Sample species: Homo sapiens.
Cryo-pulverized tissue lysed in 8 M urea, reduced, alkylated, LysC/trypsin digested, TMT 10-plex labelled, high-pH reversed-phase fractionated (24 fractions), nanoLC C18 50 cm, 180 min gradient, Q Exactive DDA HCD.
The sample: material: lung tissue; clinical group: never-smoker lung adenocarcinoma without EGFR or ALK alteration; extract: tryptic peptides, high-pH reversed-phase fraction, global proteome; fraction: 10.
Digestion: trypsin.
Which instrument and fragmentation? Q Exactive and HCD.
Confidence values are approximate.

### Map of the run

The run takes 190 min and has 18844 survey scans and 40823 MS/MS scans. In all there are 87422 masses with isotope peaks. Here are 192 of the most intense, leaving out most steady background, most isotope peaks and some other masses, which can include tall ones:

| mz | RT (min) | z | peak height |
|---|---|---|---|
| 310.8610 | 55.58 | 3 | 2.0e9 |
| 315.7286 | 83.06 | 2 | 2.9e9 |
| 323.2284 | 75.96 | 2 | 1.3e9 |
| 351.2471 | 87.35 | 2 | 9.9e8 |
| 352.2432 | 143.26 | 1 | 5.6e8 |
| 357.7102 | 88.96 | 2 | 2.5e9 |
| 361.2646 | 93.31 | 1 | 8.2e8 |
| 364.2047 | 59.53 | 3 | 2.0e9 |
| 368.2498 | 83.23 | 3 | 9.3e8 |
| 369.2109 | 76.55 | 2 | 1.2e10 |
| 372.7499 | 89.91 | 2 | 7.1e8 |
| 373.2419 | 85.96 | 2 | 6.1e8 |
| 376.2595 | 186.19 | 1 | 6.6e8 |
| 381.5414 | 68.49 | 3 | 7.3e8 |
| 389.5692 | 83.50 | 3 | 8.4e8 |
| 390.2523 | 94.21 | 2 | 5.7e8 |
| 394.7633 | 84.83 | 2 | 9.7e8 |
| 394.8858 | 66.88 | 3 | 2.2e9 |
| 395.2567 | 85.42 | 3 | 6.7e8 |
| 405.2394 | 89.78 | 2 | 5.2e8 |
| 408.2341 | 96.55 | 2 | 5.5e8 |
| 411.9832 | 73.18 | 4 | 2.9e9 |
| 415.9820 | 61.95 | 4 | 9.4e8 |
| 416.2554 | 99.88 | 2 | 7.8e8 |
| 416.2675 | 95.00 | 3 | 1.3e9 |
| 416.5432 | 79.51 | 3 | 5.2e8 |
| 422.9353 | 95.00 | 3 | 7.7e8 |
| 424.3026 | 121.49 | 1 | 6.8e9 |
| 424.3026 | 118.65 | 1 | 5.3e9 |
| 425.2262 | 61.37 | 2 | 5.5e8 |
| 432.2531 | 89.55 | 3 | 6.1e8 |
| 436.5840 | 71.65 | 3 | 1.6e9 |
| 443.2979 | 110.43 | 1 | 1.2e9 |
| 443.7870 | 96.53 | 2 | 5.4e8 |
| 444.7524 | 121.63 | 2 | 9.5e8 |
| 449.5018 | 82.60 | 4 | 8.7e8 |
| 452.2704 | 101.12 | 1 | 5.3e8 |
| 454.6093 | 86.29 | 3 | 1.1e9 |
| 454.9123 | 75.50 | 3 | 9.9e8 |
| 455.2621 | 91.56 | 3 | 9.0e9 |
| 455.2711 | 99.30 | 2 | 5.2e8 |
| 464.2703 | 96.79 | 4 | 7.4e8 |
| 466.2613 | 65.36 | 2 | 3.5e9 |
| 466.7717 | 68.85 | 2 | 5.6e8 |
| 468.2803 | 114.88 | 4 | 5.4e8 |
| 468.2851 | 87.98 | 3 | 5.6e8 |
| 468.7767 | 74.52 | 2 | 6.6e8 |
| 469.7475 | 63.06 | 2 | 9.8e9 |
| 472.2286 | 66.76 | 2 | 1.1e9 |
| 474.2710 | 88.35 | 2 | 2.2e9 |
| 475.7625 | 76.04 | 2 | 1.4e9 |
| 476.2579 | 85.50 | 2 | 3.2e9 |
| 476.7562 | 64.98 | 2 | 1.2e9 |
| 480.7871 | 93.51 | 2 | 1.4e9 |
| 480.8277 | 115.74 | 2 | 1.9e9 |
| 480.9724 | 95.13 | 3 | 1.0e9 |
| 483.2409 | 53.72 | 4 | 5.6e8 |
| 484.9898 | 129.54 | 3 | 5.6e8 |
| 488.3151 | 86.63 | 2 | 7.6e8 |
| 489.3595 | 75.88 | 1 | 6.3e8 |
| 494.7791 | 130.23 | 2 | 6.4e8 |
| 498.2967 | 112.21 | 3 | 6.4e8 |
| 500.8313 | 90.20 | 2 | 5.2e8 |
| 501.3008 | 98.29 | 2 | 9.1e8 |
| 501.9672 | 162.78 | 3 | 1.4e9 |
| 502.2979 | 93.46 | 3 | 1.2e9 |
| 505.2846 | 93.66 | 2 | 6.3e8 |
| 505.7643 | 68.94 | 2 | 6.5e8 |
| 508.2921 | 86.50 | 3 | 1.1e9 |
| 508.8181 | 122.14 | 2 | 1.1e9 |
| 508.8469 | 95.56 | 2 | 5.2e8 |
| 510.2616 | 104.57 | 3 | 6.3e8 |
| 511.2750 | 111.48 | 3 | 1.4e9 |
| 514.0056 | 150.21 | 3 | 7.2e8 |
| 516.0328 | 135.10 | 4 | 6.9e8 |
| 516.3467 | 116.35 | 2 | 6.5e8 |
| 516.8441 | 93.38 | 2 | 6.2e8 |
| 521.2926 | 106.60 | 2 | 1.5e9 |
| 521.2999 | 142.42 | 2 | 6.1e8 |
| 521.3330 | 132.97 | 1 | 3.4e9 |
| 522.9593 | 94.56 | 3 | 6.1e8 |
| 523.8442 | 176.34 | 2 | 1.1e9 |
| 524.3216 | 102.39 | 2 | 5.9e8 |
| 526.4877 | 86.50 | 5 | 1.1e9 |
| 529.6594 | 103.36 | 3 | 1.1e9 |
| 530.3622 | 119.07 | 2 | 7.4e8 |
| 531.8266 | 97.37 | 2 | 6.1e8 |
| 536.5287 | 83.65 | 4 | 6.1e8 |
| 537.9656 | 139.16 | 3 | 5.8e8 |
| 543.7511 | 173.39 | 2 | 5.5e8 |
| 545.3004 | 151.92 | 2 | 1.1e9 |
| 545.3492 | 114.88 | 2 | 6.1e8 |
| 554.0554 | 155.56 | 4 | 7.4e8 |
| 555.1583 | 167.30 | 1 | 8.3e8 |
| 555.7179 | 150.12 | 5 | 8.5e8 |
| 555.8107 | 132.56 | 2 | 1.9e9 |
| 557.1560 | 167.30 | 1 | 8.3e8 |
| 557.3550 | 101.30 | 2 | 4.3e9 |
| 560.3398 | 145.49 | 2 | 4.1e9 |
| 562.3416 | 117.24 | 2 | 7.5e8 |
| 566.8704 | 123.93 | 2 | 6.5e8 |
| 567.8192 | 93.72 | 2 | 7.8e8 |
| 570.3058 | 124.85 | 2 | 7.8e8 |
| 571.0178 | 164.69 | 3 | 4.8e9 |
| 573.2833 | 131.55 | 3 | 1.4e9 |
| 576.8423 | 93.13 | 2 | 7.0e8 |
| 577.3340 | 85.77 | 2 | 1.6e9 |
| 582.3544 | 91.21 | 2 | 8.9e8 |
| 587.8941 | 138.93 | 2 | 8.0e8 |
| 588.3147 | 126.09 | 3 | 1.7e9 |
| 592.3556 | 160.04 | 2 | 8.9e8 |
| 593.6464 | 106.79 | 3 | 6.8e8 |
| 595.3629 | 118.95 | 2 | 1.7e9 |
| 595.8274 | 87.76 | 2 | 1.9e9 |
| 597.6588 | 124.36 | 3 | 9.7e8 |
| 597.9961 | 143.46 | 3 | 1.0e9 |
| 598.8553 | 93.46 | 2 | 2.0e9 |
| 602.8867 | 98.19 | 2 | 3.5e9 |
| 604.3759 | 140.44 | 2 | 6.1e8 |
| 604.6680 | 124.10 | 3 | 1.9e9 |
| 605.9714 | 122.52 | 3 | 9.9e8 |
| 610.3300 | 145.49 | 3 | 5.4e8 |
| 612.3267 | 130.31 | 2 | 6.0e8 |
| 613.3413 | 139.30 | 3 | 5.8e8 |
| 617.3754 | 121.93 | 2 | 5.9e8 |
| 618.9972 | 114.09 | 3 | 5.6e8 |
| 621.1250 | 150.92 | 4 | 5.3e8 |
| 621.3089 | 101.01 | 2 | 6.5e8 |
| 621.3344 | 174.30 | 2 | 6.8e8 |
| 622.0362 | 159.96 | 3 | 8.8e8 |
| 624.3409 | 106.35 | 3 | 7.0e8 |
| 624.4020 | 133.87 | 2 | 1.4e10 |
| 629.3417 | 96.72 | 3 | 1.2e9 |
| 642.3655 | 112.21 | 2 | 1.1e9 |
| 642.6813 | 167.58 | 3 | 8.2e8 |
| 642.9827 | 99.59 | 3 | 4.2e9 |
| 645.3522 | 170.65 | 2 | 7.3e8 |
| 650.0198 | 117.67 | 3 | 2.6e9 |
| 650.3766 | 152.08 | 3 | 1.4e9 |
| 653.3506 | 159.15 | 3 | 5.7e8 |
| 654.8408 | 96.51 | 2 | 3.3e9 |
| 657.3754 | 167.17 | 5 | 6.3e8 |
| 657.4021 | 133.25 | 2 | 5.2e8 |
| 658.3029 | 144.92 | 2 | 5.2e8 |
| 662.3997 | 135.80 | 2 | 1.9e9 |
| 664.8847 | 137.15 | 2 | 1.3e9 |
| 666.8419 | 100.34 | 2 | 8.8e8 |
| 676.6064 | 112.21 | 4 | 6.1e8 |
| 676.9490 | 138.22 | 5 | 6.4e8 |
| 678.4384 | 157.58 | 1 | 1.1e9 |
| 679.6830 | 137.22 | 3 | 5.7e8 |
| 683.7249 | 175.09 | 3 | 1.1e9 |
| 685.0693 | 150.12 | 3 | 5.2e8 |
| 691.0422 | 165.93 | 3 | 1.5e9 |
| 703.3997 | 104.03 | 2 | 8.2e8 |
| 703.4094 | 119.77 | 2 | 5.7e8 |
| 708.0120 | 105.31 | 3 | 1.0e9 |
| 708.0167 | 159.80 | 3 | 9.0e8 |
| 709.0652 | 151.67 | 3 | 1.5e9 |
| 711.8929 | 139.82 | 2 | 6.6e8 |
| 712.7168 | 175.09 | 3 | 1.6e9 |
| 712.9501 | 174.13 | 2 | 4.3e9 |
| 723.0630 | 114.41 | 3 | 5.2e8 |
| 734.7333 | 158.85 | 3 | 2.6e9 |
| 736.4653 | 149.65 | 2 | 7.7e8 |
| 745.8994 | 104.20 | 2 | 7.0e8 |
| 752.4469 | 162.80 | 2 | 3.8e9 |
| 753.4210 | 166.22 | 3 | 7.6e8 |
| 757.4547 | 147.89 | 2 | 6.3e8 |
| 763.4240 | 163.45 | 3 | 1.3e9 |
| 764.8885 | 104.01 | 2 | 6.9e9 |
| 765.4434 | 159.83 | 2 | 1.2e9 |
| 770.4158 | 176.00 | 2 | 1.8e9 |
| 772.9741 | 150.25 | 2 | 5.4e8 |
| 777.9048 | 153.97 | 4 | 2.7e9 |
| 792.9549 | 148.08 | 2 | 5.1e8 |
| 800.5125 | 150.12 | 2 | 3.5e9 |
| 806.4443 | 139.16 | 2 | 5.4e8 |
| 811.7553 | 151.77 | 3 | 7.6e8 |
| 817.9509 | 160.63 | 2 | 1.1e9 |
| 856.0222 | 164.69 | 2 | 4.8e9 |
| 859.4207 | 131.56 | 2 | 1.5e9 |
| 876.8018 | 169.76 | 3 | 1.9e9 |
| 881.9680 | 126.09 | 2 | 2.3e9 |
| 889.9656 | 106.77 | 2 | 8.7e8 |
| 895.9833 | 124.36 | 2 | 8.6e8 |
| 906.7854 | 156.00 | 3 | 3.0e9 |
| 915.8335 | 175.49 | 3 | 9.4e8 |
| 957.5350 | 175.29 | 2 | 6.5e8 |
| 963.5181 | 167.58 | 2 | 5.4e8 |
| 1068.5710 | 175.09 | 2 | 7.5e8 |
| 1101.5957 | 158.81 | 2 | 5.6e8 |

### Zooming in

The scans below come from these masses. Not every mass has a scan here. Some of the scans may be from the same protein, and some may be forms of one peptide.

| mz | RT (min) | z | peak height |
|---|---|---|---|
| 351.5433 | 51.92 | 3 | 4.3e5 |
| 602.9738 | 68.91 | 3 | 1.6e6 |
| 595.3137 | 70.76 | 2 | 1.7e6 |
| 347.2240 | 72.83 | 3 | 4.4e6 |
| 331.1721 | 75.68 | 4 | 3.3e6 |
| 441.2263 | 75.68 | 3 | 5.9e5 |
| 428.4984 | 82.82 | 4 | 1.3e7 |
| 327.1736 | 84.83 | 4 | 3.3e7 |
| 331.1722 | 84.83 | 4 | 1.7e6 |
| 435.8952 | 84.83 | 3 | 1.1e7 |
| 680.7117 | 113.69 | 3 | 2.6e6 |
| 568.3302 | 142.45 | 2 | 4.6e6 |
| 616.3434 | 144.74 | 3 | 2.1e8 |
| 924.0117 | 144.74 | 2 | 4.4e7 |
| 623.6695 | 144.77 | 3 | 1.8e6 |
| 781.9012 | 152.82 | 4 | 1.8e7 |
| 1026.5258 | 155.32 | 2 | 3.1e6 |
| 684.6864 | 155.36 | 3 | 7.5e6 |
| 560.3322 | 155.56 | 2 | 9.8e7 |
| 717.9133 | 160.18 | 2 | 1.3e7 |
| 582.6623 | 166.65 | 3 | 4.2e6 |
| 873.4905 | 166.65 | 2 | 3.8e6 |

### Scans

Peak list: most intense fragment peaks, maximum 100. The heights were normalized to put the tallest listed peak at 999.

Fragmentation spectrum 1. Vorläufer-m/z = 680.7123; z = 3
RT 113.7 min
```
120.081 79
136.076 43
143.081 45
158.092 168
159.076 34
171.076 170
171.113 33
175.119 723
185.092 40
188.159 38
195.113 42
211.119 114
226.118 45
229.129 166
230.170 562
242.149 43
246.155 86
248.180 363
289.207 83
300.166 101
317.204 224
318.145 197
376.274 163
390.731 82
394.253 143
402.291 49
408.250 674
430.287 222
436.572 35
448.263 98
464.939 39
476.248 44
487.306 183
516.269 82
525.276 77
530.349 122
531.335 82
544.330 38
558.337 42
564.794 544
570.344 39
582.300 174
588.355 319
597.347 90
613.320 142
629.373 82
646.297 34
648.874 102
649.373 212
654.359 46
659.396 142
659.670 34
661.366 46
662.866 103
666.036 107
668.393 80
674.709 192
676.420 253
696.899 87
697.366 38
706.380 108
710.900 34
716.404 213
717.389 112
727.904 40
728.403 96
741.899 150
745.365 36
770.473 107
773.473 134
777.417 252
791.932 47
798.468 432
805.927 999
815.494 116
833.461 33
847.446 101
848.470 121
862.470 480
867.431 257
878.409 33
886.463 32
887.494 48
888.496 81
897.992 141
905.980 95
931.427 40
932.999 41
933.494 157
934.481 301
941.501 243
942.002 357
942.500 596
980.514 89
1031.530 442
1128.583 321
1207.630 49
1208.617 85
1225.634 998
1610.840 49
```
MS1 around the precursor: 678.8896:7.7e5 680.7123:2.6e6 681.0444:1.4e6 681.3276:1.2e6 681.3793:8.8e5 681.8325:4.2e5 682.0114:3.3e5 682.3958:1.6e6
Assigned peaks: 143.08 -> internal AA | 158.09 -> y1-NH3 | 159.08 -> internal GT | 171.11 -> internal LG | 175.12 -> y1 | 185.09 -> internal PS | 195.11 -> internal PP | 229.13 -> y2-NH3 | 230.17 -> intact tag | 242.15 -> internal AGL | 246.16 -> y2 | 289.21 -> a1 | 300.17 -> y3-NH3 | 317.20 -> b1 | 402.29 -> a2 | 408.25 -> b6++ | 430.29 -> b2 | 448.26 -> b7-NH3++ | 487.31 -> b3 | 516.27 -> y11++ | 558.34 -> y6 | 564.79 -> y12++ | 570.34 -> b4-H2O | 588.36 -> b4 | 597.35 -> b10++ | 613.32 -> y13++ | 629.37 -> y7 | 659.40 -> b5 | 662.87 -> b11++ | 674.71 -> parent-H2O+++ | 706.38 -> b12++ | 716.40 -> y8 | 741.90 -> b13++ | 777.42 -> b14++ | 798.47 -> b6-NH3 | 805.93 -> b15++ | 815.49 -> b6 | 847.45 -> y9 | 862.47 -> b16++ | 897.99 -> b17++ | 934.48 -> y10 | 1031.53 -> y11 | 1128.58 -> y12 | 1207.63 -> y13-H2O | 1208.62 -> y13-NH3 | 1225.63 -> y13 | 1610.84 -> b15
Assignment: [+229.1629]-SLGTARPPPSMSAAGLAAR (confident, 99%)
Protein: Serine/arginine repetitive matrix protein 2 (SRRM2, Q9UQ35)

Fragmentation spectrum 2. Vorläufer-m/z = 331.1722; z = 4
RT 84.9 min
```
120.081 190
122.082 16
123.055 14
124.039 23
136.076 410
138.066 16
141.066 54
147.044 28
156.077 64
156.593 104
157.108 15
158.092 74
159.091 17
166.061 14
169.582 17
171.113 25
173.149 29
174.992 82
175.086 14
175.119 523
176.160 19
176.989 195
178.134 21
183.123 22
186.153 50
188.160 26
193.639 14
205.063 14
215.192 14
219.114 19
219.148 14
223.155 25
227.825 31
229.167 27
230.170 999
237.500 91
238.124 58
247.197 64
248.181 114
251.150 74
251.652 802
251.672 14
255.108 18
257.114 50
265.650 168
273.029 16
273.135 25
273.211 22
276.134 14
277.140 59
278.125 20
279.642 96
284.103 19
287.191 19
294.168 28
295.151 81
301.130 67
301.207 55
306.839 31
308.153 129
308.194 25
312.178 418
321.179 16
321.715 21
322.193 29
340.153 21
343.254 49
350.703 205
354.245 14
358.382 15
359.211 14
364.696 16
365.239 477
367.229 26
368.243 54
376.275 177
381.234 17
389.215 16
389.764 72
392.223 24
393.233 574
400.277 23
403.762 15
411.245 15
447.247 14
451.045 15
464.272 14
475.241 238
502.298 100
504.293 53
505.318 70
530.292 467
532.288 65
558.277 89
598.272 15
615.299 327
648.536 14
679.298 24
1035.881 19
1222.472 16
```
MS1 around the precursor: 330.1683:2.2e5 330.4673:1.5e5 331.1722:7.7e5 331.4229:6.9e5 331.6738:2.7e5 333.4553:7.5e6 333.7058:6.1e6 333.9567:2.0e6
Assigned peaks: 136.08 -> imm. Y | 156.59 -> y2++ | 157.11 -> y1-H2O | 158.09 -> y1-NH3 | 171.11 -> internal LG | 175.12 -> y1 | 205.06 -> internal GM[+15.9949] | 223.16 -> internal HL-CO | 230.17 -> intact tag | 238.12 -> y3++ | 251.15 -> internal HL | 265.65 -> b2++ | 273.14 -> internal YH-CO | 294.17 -> y2-H2O | 295.15 -> y2-NH3 | 301.13 -> internal YH | 308.15 -> y5-CH4SO++ | 312.18 -> y2 | 322.19 -> b3++ | 340.15 -> y5++ | 350.70 -> b4++ | 365.24 -> a1 | 393.23 -> b1 | 475.24 -> y3 | 502.30 -> a2 | 530.29 -> b2 | 558.28 -> y4-CH4SO | 615.30 -> y5-CH4SO | 679.30 -> y5
Assignment: [+229.1629]-YHLGM[+15.9949]YHR (confident, 99%)
Protein: 2-oxoglutarate dehydrogenase complex component E1 (OGDH, Q02218)

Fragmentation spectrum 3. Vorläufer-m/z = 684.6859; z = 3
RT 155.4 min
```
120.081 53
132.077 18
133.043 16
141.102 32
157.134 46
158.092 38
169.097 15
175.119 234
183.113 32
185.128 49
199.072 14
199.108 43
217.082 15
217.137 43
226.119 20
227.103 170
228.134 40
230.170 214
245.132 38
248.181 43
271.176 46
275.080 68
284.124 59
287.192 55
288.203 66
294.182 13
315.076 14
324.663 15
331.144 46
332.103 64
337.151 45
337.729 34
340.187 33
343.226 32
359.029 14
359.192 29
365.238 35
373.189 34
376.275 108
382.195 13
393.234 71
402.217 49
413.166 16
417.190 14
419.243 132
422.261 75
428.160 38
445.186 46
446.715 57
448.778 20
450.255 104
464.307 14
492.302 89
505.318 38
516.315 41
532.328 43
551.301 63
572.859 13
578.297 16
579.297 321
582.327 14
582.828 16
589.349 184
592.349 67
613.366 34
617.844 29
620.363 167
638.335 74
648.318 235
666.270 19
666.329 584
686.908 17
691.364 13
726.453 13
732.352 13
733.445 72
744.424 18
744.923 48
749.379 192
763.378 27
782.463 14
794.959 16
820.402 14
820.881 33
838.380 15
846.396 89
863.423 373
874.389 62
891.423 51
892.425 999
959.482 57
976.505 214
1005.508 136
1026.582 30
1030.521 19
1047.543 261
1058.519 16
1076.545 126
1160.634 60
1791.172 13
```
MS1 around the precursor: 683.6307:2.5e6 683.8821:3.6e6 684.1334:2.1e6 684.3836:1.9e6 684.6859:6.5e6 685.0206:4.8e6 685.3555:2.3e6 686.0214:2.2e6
Assigned peaks: 133.04 -> imm. C(cam) | 157.13 -> internal IA-CO | 158.09 -> y1-NH3 | 175.12 -> y1 | 185.13 -> internal IA | 199.07 -> internal ES-H2O | 199.11 -> internal PE-CO | 217.08 -> internal ES | 217.14 -> internal IM-CO | 227.10 -> internal PE | 228.13 -> internal LN | 230.17 -> intact tag | 245.13 -> internal IM | 271.18 -> y2-NH3 | 275.08 -> internal NC[+57.0215] | 287.19 -> b1 | 288.20 -> y2 | 331.14 -> internal C[+57.0215]GI | 332.10 -> internal NC[+57.0215]G | 340.19 -> internal PEI | 402.22 -> y3-NH3 | 419.24 -> y3 | 422.26 -> a2 | 445.19 -> internal LNC[+57.0215]G | 450.26 -> b2 | 532.33 -> y4 | 551.30 -> a3 | 579.30 -> b3 | 589.35 -> y5 | 638.34 -> a4 | 648.32 -> b4-H2O | 666.33 -> b4 | 732.35 -> y6-NH3 | 749.38 -> y6 | 763.38 -> b5 | 846.40 -> y7-NH3 | 863.42 -> y7 | 892.43 -> b6 | 959.48 -> y8-NH3 | 976.51 -> y8 | 1005.51 -> b7 | 1030.52 -> y9-NH3 | 1047.54 -> y9 | 1076.55 -> b8 | 1160.63 -> y10
Assignment: [+229.1629]-GYESPEIALNC[+57.0215]GIMLR (confident, 99%)
Protein: Calcium-binding protein 39 (CAB39, Q9Y376)

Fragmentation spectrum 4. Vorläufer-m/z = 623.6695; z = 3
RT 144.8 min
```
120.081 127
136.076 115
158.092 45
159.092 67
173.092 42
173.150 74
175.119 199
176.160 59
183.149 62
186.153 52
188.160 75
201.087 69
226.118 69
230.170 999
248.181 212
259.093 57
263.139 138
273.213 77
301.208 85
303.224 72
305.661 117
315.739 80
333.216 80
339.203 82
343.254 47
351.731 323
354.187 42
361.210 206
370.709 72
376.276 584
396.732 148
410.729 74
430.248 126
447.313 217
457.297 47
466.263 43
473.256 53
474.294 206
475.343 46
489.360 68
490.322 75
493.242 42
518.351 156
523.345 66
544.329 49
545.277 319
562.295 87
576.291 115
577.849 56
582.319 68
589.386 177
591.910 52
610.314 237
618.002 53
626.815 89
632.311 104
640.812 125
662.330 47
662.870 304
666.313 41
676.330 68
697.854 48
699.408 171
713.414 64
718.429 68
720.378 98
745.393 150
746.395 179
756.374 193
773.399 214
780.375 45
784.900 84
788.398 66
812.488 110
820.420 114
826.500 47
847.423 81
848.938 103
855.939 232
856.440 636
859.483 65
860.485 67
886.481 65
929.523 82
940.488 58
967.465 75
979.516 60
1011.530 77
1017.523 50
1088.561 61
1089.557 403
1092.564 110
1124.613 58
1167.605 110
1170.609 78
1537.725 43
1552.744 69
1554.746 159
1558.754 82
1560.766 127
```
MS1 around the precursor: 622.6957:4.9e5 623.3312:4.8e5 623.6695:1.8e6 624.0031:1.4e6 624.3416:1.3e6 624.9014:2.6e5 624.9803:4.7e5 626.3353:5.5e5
Assigned peaks: 230.17 -> intact tag | 273.21 -> a1 | 301.21 -> b1 | 376.28 -> y1 | 430.25 -> b2 | 447.31 -> y2 | 518.35 -> y3 | 545.28 -> b3 | 589.39 -> y4 | 618.00 -> parent-NH3+++ | 632.31 -> b4 | 662.87 -> y11++ | 718.43 -> y5 | 720.38 -> y12++ | 745.39 -> b5 | 784.90 -> y13++ | 929.52 -> b7 | 940.49 -> y7 | 1011.53 -> y8 | 1124.61 -> y9
Assignment: [+229.1629]-AEDSLLAAEEAAAK[+229.1629] with a sodium ion in place of a proton (+21.982 Da) (unlocalised) (probable, 90%)
Protein: Isoform 6 of Tropomyosin alpha-1 chain (TPM1, P09493-6)

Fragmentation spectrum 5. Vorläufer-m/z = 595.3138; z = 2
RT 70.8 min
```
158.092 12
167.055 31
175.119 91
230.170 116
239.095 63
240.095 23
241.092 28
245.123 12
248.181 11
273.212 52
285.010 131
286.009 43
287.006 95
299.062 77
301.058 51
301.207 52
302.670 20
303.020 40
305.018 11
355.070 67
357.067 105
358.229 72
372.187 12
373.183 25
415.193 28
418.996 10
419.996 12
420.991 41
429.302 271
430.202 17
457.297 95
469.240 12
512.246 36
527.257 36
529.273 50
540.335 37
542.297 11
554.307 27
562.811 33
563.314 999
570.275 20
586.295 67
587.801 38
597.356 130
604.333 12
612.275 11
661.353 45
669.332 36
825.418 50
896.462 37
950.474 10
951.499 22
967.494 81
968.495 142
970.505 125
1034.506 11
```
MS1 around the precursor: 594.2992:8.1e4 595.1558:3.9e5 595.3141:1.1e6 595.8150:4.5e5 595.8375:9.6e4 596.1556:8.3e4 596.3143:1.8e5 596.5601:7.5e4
Assigned peaks: none
Assignment: no reliable match

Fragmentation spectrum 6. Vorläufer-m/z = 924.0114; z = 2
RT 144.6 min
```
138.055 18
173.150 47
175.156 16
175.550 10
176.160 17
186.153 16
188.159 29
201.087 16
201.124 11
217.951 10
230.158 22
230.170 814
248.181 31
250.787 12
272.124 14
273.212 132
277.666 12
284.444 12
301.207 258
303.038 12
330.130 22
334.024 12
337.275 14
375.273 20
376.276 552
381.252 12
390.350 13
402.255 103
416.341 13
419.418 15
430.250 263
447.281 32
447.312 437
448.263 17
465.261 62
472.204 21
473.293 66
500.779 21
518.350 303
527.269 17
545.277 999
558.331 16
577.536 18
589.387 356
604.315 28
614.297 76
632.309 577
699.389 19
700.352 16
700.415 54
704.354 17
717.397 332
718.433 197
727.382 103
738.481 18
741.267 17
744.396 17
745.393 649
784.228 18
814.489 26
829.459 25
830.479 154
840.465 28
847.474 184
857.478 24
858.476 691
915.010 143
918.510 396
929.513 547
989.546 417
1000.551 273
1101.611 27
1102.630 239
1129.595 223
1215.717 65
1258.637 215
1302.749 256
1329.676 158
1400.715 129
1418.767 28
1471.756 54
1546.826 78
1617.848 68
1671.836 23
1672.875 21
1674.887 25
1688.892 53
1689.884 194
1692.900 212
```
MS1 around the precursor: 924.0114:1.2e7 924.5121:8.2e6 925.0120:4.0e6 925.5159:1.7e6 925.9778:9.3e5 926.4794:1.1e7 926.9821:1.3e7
Compared with scan 4, this peptide measures about 21.98 Da lighter. Recurring here: that scan's b4, b5, b7, y1, y2, y3, y4 and y5. Shifted by that mass: scan 4's y7 to 918.51, y8 to 989.55, y9 to 1102.63.
Assigned peaks: 201.09 -> internal AE | 201.12 -> internal SL | 230.17 -> intact tag | 272.12 -> internal AAE | 273.21 -> a1 | 301.21 -> b1 | 330.13 -> internal AEE | 376.28 -> y1 | 402.26 -> a2 | 430.25 -> b2 | 447.31 -> y2 | 518.35 -> y3 | 527.27 -> b3-H2O | 545.28 -> b3 | 589.39 -> y4 | 604.32 -> a4 | 614.30 -> b4-H2O | 632.31 -> b4 | 700.42 -> y5-H2O | 717.40 -> a5 | 718.43 -> y5 | 727.38 -> b5-H2O | 745.39 -> b5 | 829.46 -> y6-H2O | 830.48 -> a6 | 840.47 -> b6-H2O | 847.47 -> y6 | 858.48 -> b6 | 915.01 -> parent-H2O++ | 918.51 -> y7 | 929.51 -> b7 | 989.55 -> y8 | 1000.55 -> b8 | 1102.63 -> y9 | 1129.60 -> b9 | 1215.72 -> y10 | 1258.64 -> b10 | 1302.75 -> y11 | 1329.68 -> b11 | 1400.72 -> b12 | 1471.76 -> b13 | 1546.83 -> y13
Assignment: [+229.1629]-AEDSLLAAEEAAAK[+229.1629] (confident, 99%)
Protein: Isoform 6 of Tropomyosin alpha-1 chain (TPM1, P09493-6)

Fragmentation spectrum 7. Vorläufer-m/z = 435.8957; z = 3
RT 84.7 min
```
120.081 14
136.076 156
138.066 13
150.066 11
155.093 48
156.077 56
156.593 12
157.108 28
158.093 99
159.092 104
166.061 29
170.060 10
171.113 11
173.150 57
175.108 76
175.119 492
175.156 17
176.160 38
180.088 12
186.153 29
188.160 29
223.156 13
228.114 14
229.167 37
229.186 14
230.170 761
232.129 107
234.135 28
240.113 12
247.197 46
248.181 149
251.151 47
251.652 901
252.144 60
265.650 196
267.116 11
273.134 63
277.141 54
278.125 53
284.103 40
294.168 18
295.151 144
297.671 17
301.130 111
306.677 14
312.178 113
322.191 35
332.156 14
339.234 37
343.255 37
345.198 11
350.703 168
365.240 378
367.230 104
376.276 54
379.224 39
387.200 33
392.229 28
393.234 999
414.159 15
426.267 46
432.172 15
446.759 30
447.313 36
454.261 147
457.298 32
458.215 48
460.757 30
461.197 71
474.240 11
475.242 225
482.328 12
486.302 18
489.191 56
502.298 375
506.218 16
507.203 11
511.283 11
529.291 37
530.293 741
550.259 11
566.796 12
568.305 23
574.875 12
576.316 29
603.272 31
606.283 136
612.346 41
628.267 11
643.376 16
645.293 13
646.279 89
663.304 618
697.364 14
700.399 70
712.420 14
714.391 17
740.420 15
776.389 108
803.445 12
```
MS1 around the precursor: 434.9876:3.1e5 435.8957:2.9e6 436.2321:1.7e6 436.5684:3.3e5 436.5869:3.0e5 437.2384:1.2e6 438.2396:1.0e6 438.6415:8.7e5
Against scan 2, the neutral mass is about 15.99 Da lighter. Shared peaks include scan 2's b2, b2++, b3++, b4++, y1, y2, y2++ and y3. Moved by the same mass, divided by the ion's charge: that scan's y5 to 663.30, y5++ to 332.16.
Assigned peaks: 136.08 -> imm. Y | 156.59 -> y2++ | 157.11 -> y1-H2O | 158.09 -> y1-NH3 | 171.11 -> internal LG | 175.12 -> y1 | 223.16 -> internal HL-CO | 230.17 -> intact tag | 251.15 -> internal HL | 265.65 -> b2++ | 273.13 -> internal YH-CO | 294.17 -> y2-H2O | 295.15 -> y2-NH3 | 301.13 -> internal YH | 312.18 -> y2 | 322.19 -> b3++ | 332.16 -> y5++ | 350.70 -> b4++ | 365.24 -> a1 | 393.23 -> b1 | 432.17 -> internal MYH | 458.22 -> y3-NH3 | 475.24 -> y3 | 489.19 -> internal GMYH | 502.30 -> a2 | 530.29 -> b2 | 606.28 -> y4 | 643.38 -> b3 | 646.28 -> y5-NH3 | 663.30 -> y5 | 700.40 -> b4 | 776.39 -> y6
Assignment: [+229.1629]-YHLGMYHR (confident, 99%)
Protein: 2-oxoglutarate dehydrogenase complex component E1 (OGDH, Q02218)

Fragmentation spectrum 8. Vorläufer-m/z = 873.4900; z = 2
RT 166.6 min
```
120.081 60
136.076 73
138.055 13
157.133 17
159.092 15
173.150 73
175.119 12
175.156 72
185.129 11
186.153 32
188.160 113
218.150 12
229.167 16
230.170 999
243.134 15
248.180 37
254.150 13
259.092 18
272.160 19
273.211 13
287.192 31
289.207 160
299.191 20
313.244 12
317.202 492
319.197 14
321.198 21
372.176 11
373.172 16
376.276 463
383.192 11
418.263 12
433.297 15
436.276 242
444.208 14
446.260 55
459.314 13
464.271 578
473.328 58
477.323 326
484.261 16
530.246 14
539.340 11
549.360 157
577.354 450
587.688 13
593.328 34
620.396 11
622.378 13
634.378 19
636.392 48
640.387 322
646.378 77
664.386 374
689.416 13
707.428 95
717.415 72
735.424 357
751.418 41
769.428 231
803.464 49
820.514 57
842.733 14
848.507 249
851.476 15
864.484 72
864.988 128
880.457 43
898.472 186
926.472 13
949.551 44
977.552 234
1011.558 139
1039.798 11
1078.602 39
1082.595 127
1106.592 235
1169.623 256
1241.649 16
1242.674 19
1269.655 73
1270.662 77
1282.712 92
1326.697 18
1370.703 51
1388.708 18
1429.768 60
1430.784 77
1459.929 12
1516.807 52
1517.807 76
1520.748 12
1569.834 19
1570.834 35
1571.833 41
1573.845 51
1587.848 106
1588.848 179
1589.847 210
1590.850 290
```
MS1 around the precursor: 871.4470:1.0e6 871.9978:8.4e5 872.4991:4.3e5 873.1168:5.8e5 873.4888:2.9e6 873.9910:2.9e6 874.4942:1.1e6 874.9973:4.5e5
Assigned peaks: 120.08 -> imm. F | 136.08 -> imm. Y | 157.13 -> internal AL-CO | 185.13 -> internal AL | 230.17 -> intact tag | 243.13 -> internal LE | 254.15 -> internal LSA-H2O | 259.09 -> internal EE | 272.16 -> internal LSA | 289.21 -> a1 | 317.20 -> b1 | 372.18 -> internal LEE | 376.28 -> y1 | 436.28 -> a2 | 446.26 -> b2-H2O | 459.31 -> y2-H2O | 464.27 -> b2 | 477.32 -> y2 | 549.36 -> a3 | 577.35 -> b3 | 622.38 -> y3-H2O | 636.39 -> a4 | 640.39 -> y3 | 646.38 -> b4-H2O | 664.39 -> b4 | 707.43 -> a5 | 717.42 -> b5-H2O | 735.42 -> b5 | 751.42 -> y4-H2O | 769.43 -> y4 | 820.51 -> a6 | 848.51 -> b6 | 864.48 -> parent-H2O++ | 864.99 -> parent-H2O++ iso1 | 880.46 -> y5-H2O | 898.47 -> y5 | 949.55 -> a7 | 977.55 -> b7 | 1011.56 -> y6 | 1078.60 -> a8 | 1082.60 -> y7 | 1106.59 -> b8 | 1169.62 -> y8 | 1269.66 -> b9 | 1270.66 -> b9 iso1 | 1282.71 -> y9 | 1370.70 -> b10 | 1429.77 -> y10 | 1430.78 -> y10 iso1
Assignment: [+229.1629]-SFLSALEEYTK[+229.1629] (confident, 99%)
Protein: Apolipoprotein A-I (APOA1, P02647)

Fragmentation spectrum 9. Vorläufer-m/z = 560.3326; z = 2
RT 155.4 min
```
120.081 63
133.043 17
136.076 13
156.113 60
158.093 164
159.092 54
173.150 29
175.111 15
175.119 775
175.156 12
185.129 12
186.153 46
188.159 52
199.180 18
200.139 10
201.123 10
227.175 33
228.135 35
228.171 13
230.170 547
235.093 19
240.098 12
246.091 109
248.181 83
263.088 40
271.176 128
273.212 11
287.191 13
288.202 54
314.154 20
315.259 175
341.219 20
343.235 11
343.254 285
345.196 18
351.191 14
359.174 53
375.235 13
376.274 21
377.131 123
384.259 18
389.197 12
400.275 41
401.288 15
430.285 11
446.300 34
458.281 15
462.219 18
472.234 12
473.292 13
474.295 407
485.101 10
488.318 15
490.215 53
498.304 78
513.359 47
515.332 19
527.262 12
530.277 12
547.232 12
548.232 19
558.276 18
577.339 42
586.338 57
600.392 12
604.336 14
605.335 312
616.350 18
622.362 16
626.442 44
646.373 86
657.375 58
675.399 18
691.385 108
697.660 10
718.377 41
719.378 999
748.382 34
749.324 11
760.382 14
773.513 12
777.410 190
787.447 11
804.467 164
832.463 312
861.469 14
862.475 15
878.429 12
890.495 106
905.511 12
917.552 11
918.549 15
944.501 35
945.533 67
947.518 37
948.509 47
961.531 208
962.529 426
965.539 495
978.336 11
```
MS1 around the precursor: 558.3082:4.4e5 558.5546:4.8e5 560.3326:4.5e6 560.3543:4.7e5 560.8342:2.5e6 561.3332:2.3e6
Assigned peaks: 158.09 -> y1-NH3 | 175.12 -> y1 | 199.18 -> internal LL-CO | 200.14 -> internal NL-CO | 227.18 -> internal LL | 228.14 -> internal NL | 230.17 -> intact tag | 235.09 -> internal MM-CO | 246.09 -> internal MN | 263.09 -> internal MM | 271.18 -> y2-NH3 | 288.20 -> y2 | 315.26 -> a1 | 341.22 -> internal NLL | 343.25 -> b1 | 359.17 -> internal MNL | 377.13 -> internal MMN | 384.26 -> y3-NH3 | 401.29 -> y3 | 446.30 -> a2 | 474.30 -> b2 | 490.22 -> internal MMNL | 498.30 -> y4-NH3 | 515.33 -> y4 | 577.34 -> a3 | 605.34 -> b3 | 646.37 -> y5 | 691.39 -> a4 | 719.38 -> b4 | 760.38 -> y6-NH3 | 777.41 -> y6 | 804.47 -> a5 | 832.46 -> b5
Assignment: [+229.1629]-LMMNLLR (confident, 99%)
Protein: Calcium-binding protein 39 (CAB39, Q9Y376) (or a close relative)

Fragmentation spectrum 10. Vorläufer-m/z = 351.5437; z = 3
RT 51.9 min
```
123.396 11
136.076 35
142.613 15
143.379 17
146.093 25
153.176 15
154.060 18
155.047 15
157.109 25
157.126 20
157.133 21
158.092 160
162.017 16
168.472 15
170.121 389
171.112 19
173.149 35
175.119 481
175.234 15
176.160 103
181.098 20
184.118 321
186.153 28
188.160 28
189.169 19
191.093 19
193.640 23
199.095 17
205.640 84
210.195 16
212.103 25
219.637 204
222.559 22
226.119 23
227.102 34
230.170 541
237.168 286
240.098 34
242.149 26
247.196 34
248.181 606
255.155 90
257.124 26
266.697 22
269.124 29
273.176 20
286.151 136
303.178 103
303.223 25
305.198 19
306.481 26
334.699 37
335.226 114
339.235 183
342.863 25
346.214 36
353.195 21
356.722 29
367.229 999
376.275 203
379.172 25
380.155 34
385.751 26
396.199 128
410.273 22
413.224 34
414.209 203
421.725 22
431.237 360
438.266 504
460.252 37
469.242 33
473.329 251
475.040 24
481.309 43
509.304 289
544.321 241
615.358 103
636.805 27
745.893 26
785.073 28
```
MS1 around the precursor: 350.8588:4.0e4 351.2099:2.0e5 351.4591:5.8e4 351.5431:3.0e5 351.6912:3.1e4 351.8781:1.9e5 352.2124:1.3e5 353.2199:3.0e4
Assigned peaks: 157.11 -> y1-H2O | 158.09 -> y1-NH3 | 175.12 -> y1 | 184.12 -> b1++ | 219.64 -> b2++ | 230.17 -> intact tag | 242.15 -> internal IQ | 255.16 -> b3++ | 257.12 -> internal QQ | 286.15 -> y2-NH3 | 303.18 -> y2 | 339.24 -> a1 | 367.23 -> b1 | 410.27 -> a2 | 413.22 -> y3-H2O | 414.21 -> y3-NH3 | 431.24 -> y3 | 438.27 -> b2 | 481.31 -> a3 | 509.30 -> b3 | 544.32 -> y4 | 615.36 -> y5
Assignment: [+229.1629]-HAAIQQR (confident, 99%)
Protein: Arf-GAP with coiled-coil, ANK repeat and PH domain-containing protein 3 (ACAP3, Q96P50)

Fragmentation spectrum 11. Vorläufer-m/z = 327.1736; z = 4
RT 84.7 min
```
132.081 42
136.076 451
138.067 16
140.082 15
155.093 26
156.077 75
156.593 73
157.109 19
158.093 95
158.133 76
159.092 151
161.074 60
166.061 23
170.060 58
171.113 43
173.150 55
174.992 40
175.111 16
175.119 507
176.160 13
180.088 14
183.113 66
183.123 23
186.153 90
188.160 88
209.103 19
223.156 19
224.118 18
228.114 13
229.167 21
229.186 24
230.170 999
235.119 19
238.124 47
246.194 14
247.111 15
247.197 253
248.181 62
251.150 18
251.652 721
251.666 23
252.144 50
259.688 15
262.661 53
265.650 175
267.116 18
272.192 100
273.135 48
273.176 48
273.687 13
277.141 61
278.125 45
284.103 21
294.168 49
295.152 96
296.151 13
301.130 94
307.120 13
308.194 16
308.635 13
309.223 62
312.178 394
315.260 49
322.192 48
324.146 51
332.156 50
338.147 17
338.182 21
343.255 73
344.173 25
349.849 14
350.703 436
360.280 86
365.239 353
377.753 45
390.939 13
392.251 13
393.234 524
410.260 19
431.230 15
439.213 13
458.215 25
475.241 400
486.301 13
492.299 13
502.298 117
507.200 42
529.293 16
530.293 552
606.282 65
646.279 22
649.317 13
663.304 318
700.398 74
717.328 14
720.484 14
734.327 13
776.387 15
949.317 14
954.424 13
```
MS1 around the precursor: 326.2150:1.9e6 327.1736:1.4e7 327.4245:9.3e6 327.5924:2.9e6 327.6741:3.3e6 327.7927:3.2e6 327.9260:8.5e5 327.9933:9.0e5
Same neutral mass as scan 7, at another charge and at about the same time. Recurring here: that scan's y1, y2, y2++, y3, y4, y5, y5++ and y6.
Assigned peaks: 136.08 -> imm. Y | 156.59 -> y2++ | 157.11 -> y1-H2O | 158.09 -> y1-NH3 | 171.11 -> internal LG | 175.12 -> y1 | 223.16 -> internal HL-CO | 230.17 -> intact tag | 238.12 -> y3++ | 251.15 -> internal HL | 265.65 -> b2++ | 273.14 -> internal YH-CO | 294.17 -> y2-H2O | 295.15 -> y2-NH3 | 301.13 -> internal YH | 312.18 -> y2 | 322.19 -> b3++ | 332.16 -> y5++ | 350.70 -> b4++ | 365.24 -> a1 | 393.23 -> b1 | 439.21 -> internal HLGM | 458.22 -> y3-NH3 | 475.24 -> y3 | 502.30 -> a2 | 530.29 -> b2 | 606.28 -> y4 | 646.28 -> y5-NH3 | 663.30 -> y5 | 700.40 -> b4 | 776.39 -> y6
Assignment: [+229.1629]-YHLGMYHR (confident, 99%)
Protein: 2-oxoglutarate dehydrogenase complex component E1 (OGDH, Q02218)

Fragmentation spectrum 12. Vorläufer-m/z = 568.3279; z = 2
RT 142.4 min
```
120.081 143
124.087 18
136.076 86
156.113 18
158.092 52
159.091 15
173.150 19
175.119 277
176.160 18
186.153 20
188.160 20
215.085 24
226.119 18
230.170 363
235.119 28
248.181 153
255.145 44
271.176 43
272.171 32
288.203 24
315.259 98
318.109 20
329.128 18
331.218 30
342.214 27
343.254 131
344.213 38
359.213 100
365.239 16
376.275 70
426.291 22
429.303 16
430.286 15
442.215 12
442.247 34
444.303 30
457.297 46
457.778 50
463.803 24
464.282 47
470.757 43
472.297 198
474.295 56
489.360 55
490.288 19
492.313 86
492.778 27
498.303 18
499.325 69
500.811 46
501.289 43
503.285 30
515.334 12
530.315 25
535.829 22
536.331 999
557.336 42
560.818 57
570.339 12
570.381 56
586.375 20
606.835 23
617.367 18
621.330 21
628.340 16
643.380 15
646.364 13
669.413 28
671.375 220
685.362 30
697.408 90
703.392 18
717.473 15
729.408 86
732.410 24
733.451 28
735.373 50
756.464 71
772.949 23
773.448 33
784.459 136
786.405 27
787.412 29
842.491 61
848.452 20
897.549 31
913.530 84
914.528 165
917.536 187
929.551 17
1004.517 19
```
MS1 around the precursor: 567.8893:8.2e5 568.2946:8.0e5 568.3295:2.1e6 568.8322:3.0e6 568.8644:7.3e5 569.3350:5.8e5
Assigned peaks: 158.09 -> y1-NH3 | 175.12 -> y1 | 230.17 -> intact tag | 271.18 -> y2-NH3 | 288.20 -> y2 | 315.26 -> a1 | 343.25 -> b1 | 426.29 -> b2-CH4SO | 490.29 -> b2 | 498.30 -> y4-NH3 | 515.33 -> y4 | 536.33 -> parent-CH4SO++ | 621.33 -> b3 | 646.36 -> y5 | 671.38 -> b4-CH4SO | 729.41 -> y6-CH4SO | 735.37 -> b4 | 784.46 -> b5-CH4SO | 848.45 -> b5
Assignment: [+229.1629]-LM[+15.9949]MNLLR (possible, 50%); else [+229.1629]-LMM[+15.9949]NLLR (possible, 40%)
The fragments leave the site open.
Protein: Calcium-binding protein 39 (CAB39, Q9Y376) (or a close relative)

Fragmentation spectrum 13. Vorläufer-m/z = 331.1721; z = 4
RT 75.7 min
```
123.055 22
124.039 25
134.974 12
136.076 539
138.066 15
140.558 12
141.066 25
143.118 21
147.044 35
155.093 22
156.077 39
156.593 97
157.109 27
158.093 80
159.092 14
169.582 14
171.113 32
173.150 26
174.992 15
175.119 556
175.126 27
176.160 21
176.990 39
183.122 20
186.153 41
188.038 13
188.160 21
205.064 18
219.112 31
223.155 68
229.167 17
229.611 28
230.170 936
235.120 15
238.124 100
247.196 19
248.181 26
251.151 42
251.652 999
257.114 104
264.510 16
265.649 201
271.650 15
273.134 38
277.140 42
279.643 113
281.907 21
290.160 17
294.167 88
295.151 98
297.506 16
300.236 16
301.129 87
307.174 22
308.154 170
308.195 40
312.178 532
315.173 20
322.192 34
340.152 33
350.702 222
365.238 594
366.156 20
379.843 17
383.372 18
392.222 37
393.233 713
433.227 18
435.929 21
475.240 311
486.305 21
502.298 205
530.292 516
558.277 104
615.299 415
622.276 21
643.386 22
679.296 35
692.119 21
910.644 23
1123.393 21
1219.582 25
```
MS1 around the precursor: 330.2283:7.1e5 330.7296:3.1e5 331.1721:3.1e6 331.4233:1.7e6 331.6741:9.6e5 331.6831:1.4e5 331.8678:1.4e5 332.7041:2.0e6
Same precursor as scan 2, but 9 min earlier. Shared peaks include scan 2's b4++, y1, y2, y2++, y3, y3++, y5 and y5++.
Assigned peaks: 136.08 -> imm. Y | 143.12 -> internal LG-CO | 156.59 -> y2++ | 157.11 -> y1-H2O | 158.09 -> y1-NH3 | 171.11 -> internal LG | 175.12 -> y1 | 205.06 -> internal GM[+15.9949] | 223.16 -> internal HL-CO | 229.61 -> y3-NH3++ | 230.17 -> intact tag | 238.12 -> y3++ | 251.15 -> internal HL | 265.65 -> b2++ | 273.13 -> internal YH-CO | 294.17 -> y2-H2O | 295.15 -> y2-NH3 | 301.13 -> internal YH | 308.15 -> y5-CH4SO++ | 312.18 -> y2 | 315.17 -> parent-CH4SO++++ | 322.19 -> b3++ | 340.15 -> y5++ | 350.70 -> b4++ | 365.24 -> a1 | 393.23 -> b1 | 475.24 -> y3 | 502.30 -> a2 | 530.29 -> b2 | 558.28 -> y4-CH4SO | 615.30 -> y5-CH4SO | 622.28 -> y4 | 679.30 -> y5
Assignment: [+229.1629]-YHLGM[+15.9949]YHR (confident, 99%)
Protein: 2-oxoglutarate dehydrogenase complex component E1 (OGDH, Q02218)

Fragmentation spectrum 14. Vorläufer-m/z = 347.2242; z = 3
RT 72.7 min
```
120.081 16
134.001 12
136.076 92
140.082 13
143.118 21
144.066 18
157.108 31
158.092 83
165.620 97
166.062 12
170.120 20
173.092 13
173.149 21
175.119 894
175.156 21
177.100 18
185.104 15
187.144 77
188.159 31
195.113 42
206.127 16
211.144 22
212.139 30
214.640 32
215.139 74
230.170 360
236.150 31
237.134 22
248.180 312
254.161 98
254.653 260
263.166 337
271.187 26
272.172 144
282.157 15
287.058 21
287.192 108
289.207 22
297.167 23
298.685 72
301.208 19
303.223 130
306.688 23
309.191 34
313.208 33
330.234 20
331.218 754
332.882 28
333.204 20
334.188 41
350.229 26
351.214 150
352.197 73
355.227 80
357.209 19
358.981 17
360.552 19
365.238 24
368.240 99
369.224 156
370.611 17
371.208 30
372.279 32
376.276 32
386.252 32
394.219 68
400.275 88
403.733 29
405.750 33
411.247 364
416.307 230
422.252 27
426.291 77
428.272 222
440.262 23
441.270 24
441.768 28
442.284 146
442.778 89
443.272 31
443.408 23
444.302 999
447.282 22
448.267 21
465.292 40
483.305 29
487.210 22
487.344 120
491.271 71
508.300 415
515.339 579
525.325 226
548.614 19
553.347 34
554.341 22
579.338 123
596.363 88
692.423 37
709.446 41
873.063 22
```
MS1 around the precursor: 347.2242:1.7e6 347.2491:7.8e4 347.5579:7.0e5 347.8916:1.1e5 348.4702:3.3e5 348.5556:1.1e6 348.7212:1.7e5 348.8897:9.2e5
Assigned peaks: 157.11 -> y1-H2O | 158.09 -> y1-NH3 | 175.12 -> y1 | 195.11 -> internal PP | 230.17 -> intact tag | 303.22 -> a1 | 313.21 -> y2-H2O | 331.22 -> b1 | 355.23 -> y6++ | 400.28 -> a2 | 426.29 -> y3-H2O | 428.27 -> b2 | 444.30 -> y3 | 515.34 -> y4 | 525.33 -> b3 | 596.36 -> b4 | 692.42 -> y6-NH3 | 709.45 -> b5
Assignment: [+229.1629]-TPPAIRR (likely, 80%)
Protein: Serine/arginine repetitive matrix protein 2 (SRRM2, Q9UQ35), if the peptide is right

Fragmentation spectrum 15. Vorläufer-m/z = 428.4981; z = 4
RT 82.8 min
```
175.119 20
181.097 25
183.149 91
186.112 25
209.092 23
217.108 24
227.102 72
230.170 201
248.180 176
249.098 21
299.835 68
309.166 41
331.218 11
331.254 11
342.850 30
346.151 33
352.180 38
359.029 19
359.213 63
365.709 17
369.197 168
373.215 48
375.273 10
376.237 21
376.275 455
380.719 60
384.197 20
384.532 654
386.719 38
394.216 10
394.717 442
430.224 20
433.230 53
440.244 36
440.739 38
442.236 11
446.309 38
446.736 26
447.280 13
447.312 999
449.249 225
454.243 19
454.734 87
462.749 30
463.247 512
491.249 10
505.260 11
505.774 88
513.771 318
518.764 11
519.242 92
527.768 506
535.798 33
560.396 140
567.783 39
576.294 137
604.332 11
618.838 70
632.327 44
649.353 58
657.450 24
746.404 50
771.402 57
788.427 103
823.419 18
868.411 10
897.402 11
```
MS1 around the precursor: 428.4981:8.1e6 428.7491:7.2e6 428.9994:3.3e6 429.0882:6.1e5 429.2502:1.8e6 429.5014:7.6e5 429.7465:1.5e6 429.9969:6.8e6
Assigned peaks: 209.09 -> internal EP-H2O | 227.10 -> internal EP | 230.17 -> intact tag | 309.17 -> b5+++ | 331.22 -> a1 | 352.18 -> b6+++ | 359.21 -> b1 | 376.28 -> y1 | 384.53 -> b7+++ | 394.72 -> b4++ | 430.22 -> internal C[+57.0215]IR | 447.31 -> y2 | 454.24 -> b5-H2O++ | 454.73 -> b5-NH3++ | 463.25 -> b5++ | 491.25 -> a2 | 518.76 -> b6-H2O++ | 519.24 -> b2 | 527.77 -> b6++ | 560.40 -> y3 | 567.78 -> b7-NH3++ | 576.29 -> b7++ | 604.33 -> a3 | 632.33 -> b3 | 657.45 -> y4 | 771.40 -> b4-NH3 | 788.43 -> b4
Assignment: [+229.1629]-EC[+57.0215]IRHEPLAK[+229.1629] (confident, 99%)
Protein: Calcium-binding protein 39 (CAB39, Q9Y376) (or a close relative)

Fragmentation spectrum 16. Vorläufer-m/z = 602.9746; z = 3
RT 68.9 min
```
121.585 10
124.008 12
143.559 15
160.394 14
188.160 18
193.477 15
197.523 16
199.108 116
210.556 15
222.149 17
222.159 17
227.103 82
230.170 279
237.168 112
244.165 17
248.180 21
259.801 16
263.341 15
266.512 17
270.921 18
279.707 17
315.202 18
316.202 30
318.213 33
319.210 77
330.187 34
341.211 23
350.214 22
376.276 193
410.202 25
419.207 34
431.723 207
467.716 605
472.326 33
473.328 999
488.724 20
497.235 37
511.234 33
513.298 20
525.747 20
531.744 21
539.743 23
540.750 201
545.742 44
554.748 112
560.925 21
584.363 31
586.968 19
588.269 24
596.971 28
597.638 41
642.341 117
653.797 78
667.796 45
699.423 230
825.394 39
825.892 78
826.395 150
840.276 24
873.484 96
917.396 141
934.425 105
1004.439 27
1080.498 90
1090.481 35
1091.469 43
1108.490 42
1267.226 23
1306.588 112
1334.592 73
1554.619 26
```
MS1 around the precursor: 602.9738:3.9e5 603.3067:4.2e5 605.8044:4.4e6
Assigned peaks: 199.11 -> internal PE-CO | 222.15 -> b2++ | 227.10 -> internal PE | 230.17 -> intact tag | 237.17 -> y2++ | 330.19 -> b4++ | 341.21 -> y4-H2O++ | 350.21 -> y4++ | 376.28 -> y1 | 410.20 -> b5++ | 467.72 -> b6++ | 473.33 -> y2 | 511.23 -> b7++ | 513.30 -> b3-NH3 | 545.74 -> b8-H2O++ | 554.75 -> b8++ | 584.36 -> y3-H2O | 596.97 -> parent-H2O+++ | 642.34 -> b4-NH3 | 667.80 -> b10++ | 699.42 -> y4 | 873.48 -> y6 | 917.40 -> b6-NH3 | 934.43 -> b6 | 1004.44 -> b7-NH3 | 1080.50 -> a8 | 1090.48 -> b8-H2O | 1091.47 -> b8-NH3 | 1108.49 -> b8 | 1306.59 -> a10 | 1334.59 -> b10
Assignment: [+229.1629]-GRSEC[+57.0215]DSSPEPK[+229.1629] (confident, 99%)
Protein: Serine/arginine repetitive matrix protein 2 (SRRM2, Q9UQ35)

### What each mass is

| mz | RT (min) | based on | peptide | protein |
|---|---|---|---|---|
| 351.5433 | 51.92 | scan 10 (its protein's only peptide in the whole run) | [+229.1629]-HAAIQQR | ACAP3 (rests on one peptide) |
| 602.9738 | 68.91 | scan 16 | [+229.1629]-GRSEC[+57.0215]DSSPEPK[+229.1629] | SRRM2 |
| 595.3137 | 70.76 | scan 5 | not assigned | - |
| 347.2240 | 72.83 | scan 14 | [+229.1629]-TPPAIRR (uncertain) | SRRM2, if the peptide is right |
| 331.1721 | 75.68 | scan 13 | [+229.1629]-YHLGM[+15.9949]YHR | OGDH |
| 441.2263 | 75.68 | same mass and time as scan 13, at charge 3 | [+229.1629]-YHLGM[+15.9949]YHR | OGDH |
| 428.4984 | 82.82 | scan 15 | [+229.1629]-EC[+57.0215]IRHEPLAK[+229.1629] | CAB39 (or a close relative) |
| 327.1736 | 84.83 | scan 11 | [+229.1629]-YHLGMYHR | OGDH |
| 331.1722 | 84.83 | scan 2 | [+229.1629]-YHLGM[+15.9949]YHR | OGDH |
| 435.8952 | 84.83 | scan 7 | [+229.1629]-YHLGMYHR | OGDH |
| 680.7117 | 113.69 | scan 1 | [+229.1629]-SLGTARPPPSMSAAGLAAR | SRRM2 |
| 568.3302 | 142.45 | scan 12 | [+229.1629]-LM[+15.9949]MNLLR (site uncertain) | CAB39 (or a close relative) |
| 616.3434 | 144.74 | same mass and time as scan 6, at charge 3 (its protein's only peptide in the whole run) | [+229.1629]-AEDSLLAAEEAAAK[+229.1629] | TPM1 (rests on one peptide) |
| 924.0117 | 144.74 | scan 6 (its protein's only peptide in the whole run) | [+229.1629]-AEDSLLAAEEAAAK[+229.1629] | TPM1 (rests on one peptide) |
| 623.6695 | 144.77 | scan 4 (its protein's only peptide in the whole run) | [+229.1629]-AEDSLLAAEEAAAK[+229.1629] + a sodium ion in place of a proton (+21.982 Da) (site open) | TPM1 (rests on one peptide) |
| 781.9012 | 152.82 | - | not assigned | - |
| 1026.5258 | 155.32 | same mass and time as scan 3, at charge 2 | [+229.1629]-GYESPEIALNC[+57.0215]GIMLR | CAB39 |
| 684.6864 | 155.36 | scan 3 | [+229.1629]-GYESPEIALNC[+57.0215]GIMLR | CAB39 |
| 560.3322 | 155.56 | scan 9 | [+229.1629]-LMMNLLR | CAB39 (or a close relative) |
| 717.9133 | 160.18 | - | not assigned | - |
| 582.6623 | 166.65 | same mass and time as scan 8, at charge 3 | [+229.1629]-SFLSALEEYTK[+229.1629] | APOA1 |
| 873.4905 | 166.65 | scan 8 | [+229.1629]-SFLSALEEYTK[+229.1629] | APOA1 |

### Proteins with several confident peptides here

- Scans 1 and 16: 2 peptides of Serine/arginine repetitive matrix protein 2 (SRRM2, Q9UQ35). These scans cover residues 1476-1487 and 2189-2207 of its 2752 residues. Scan 14 may belong here too.
- Scans 3, 9, 12 and 15: 3 peptides of Calcium-binding protein 39 (CAB39, Q9Y376). These scans cover residues 133-158 and 258-264 of its 341 residues. 2 of the peptides could also come from a close relative.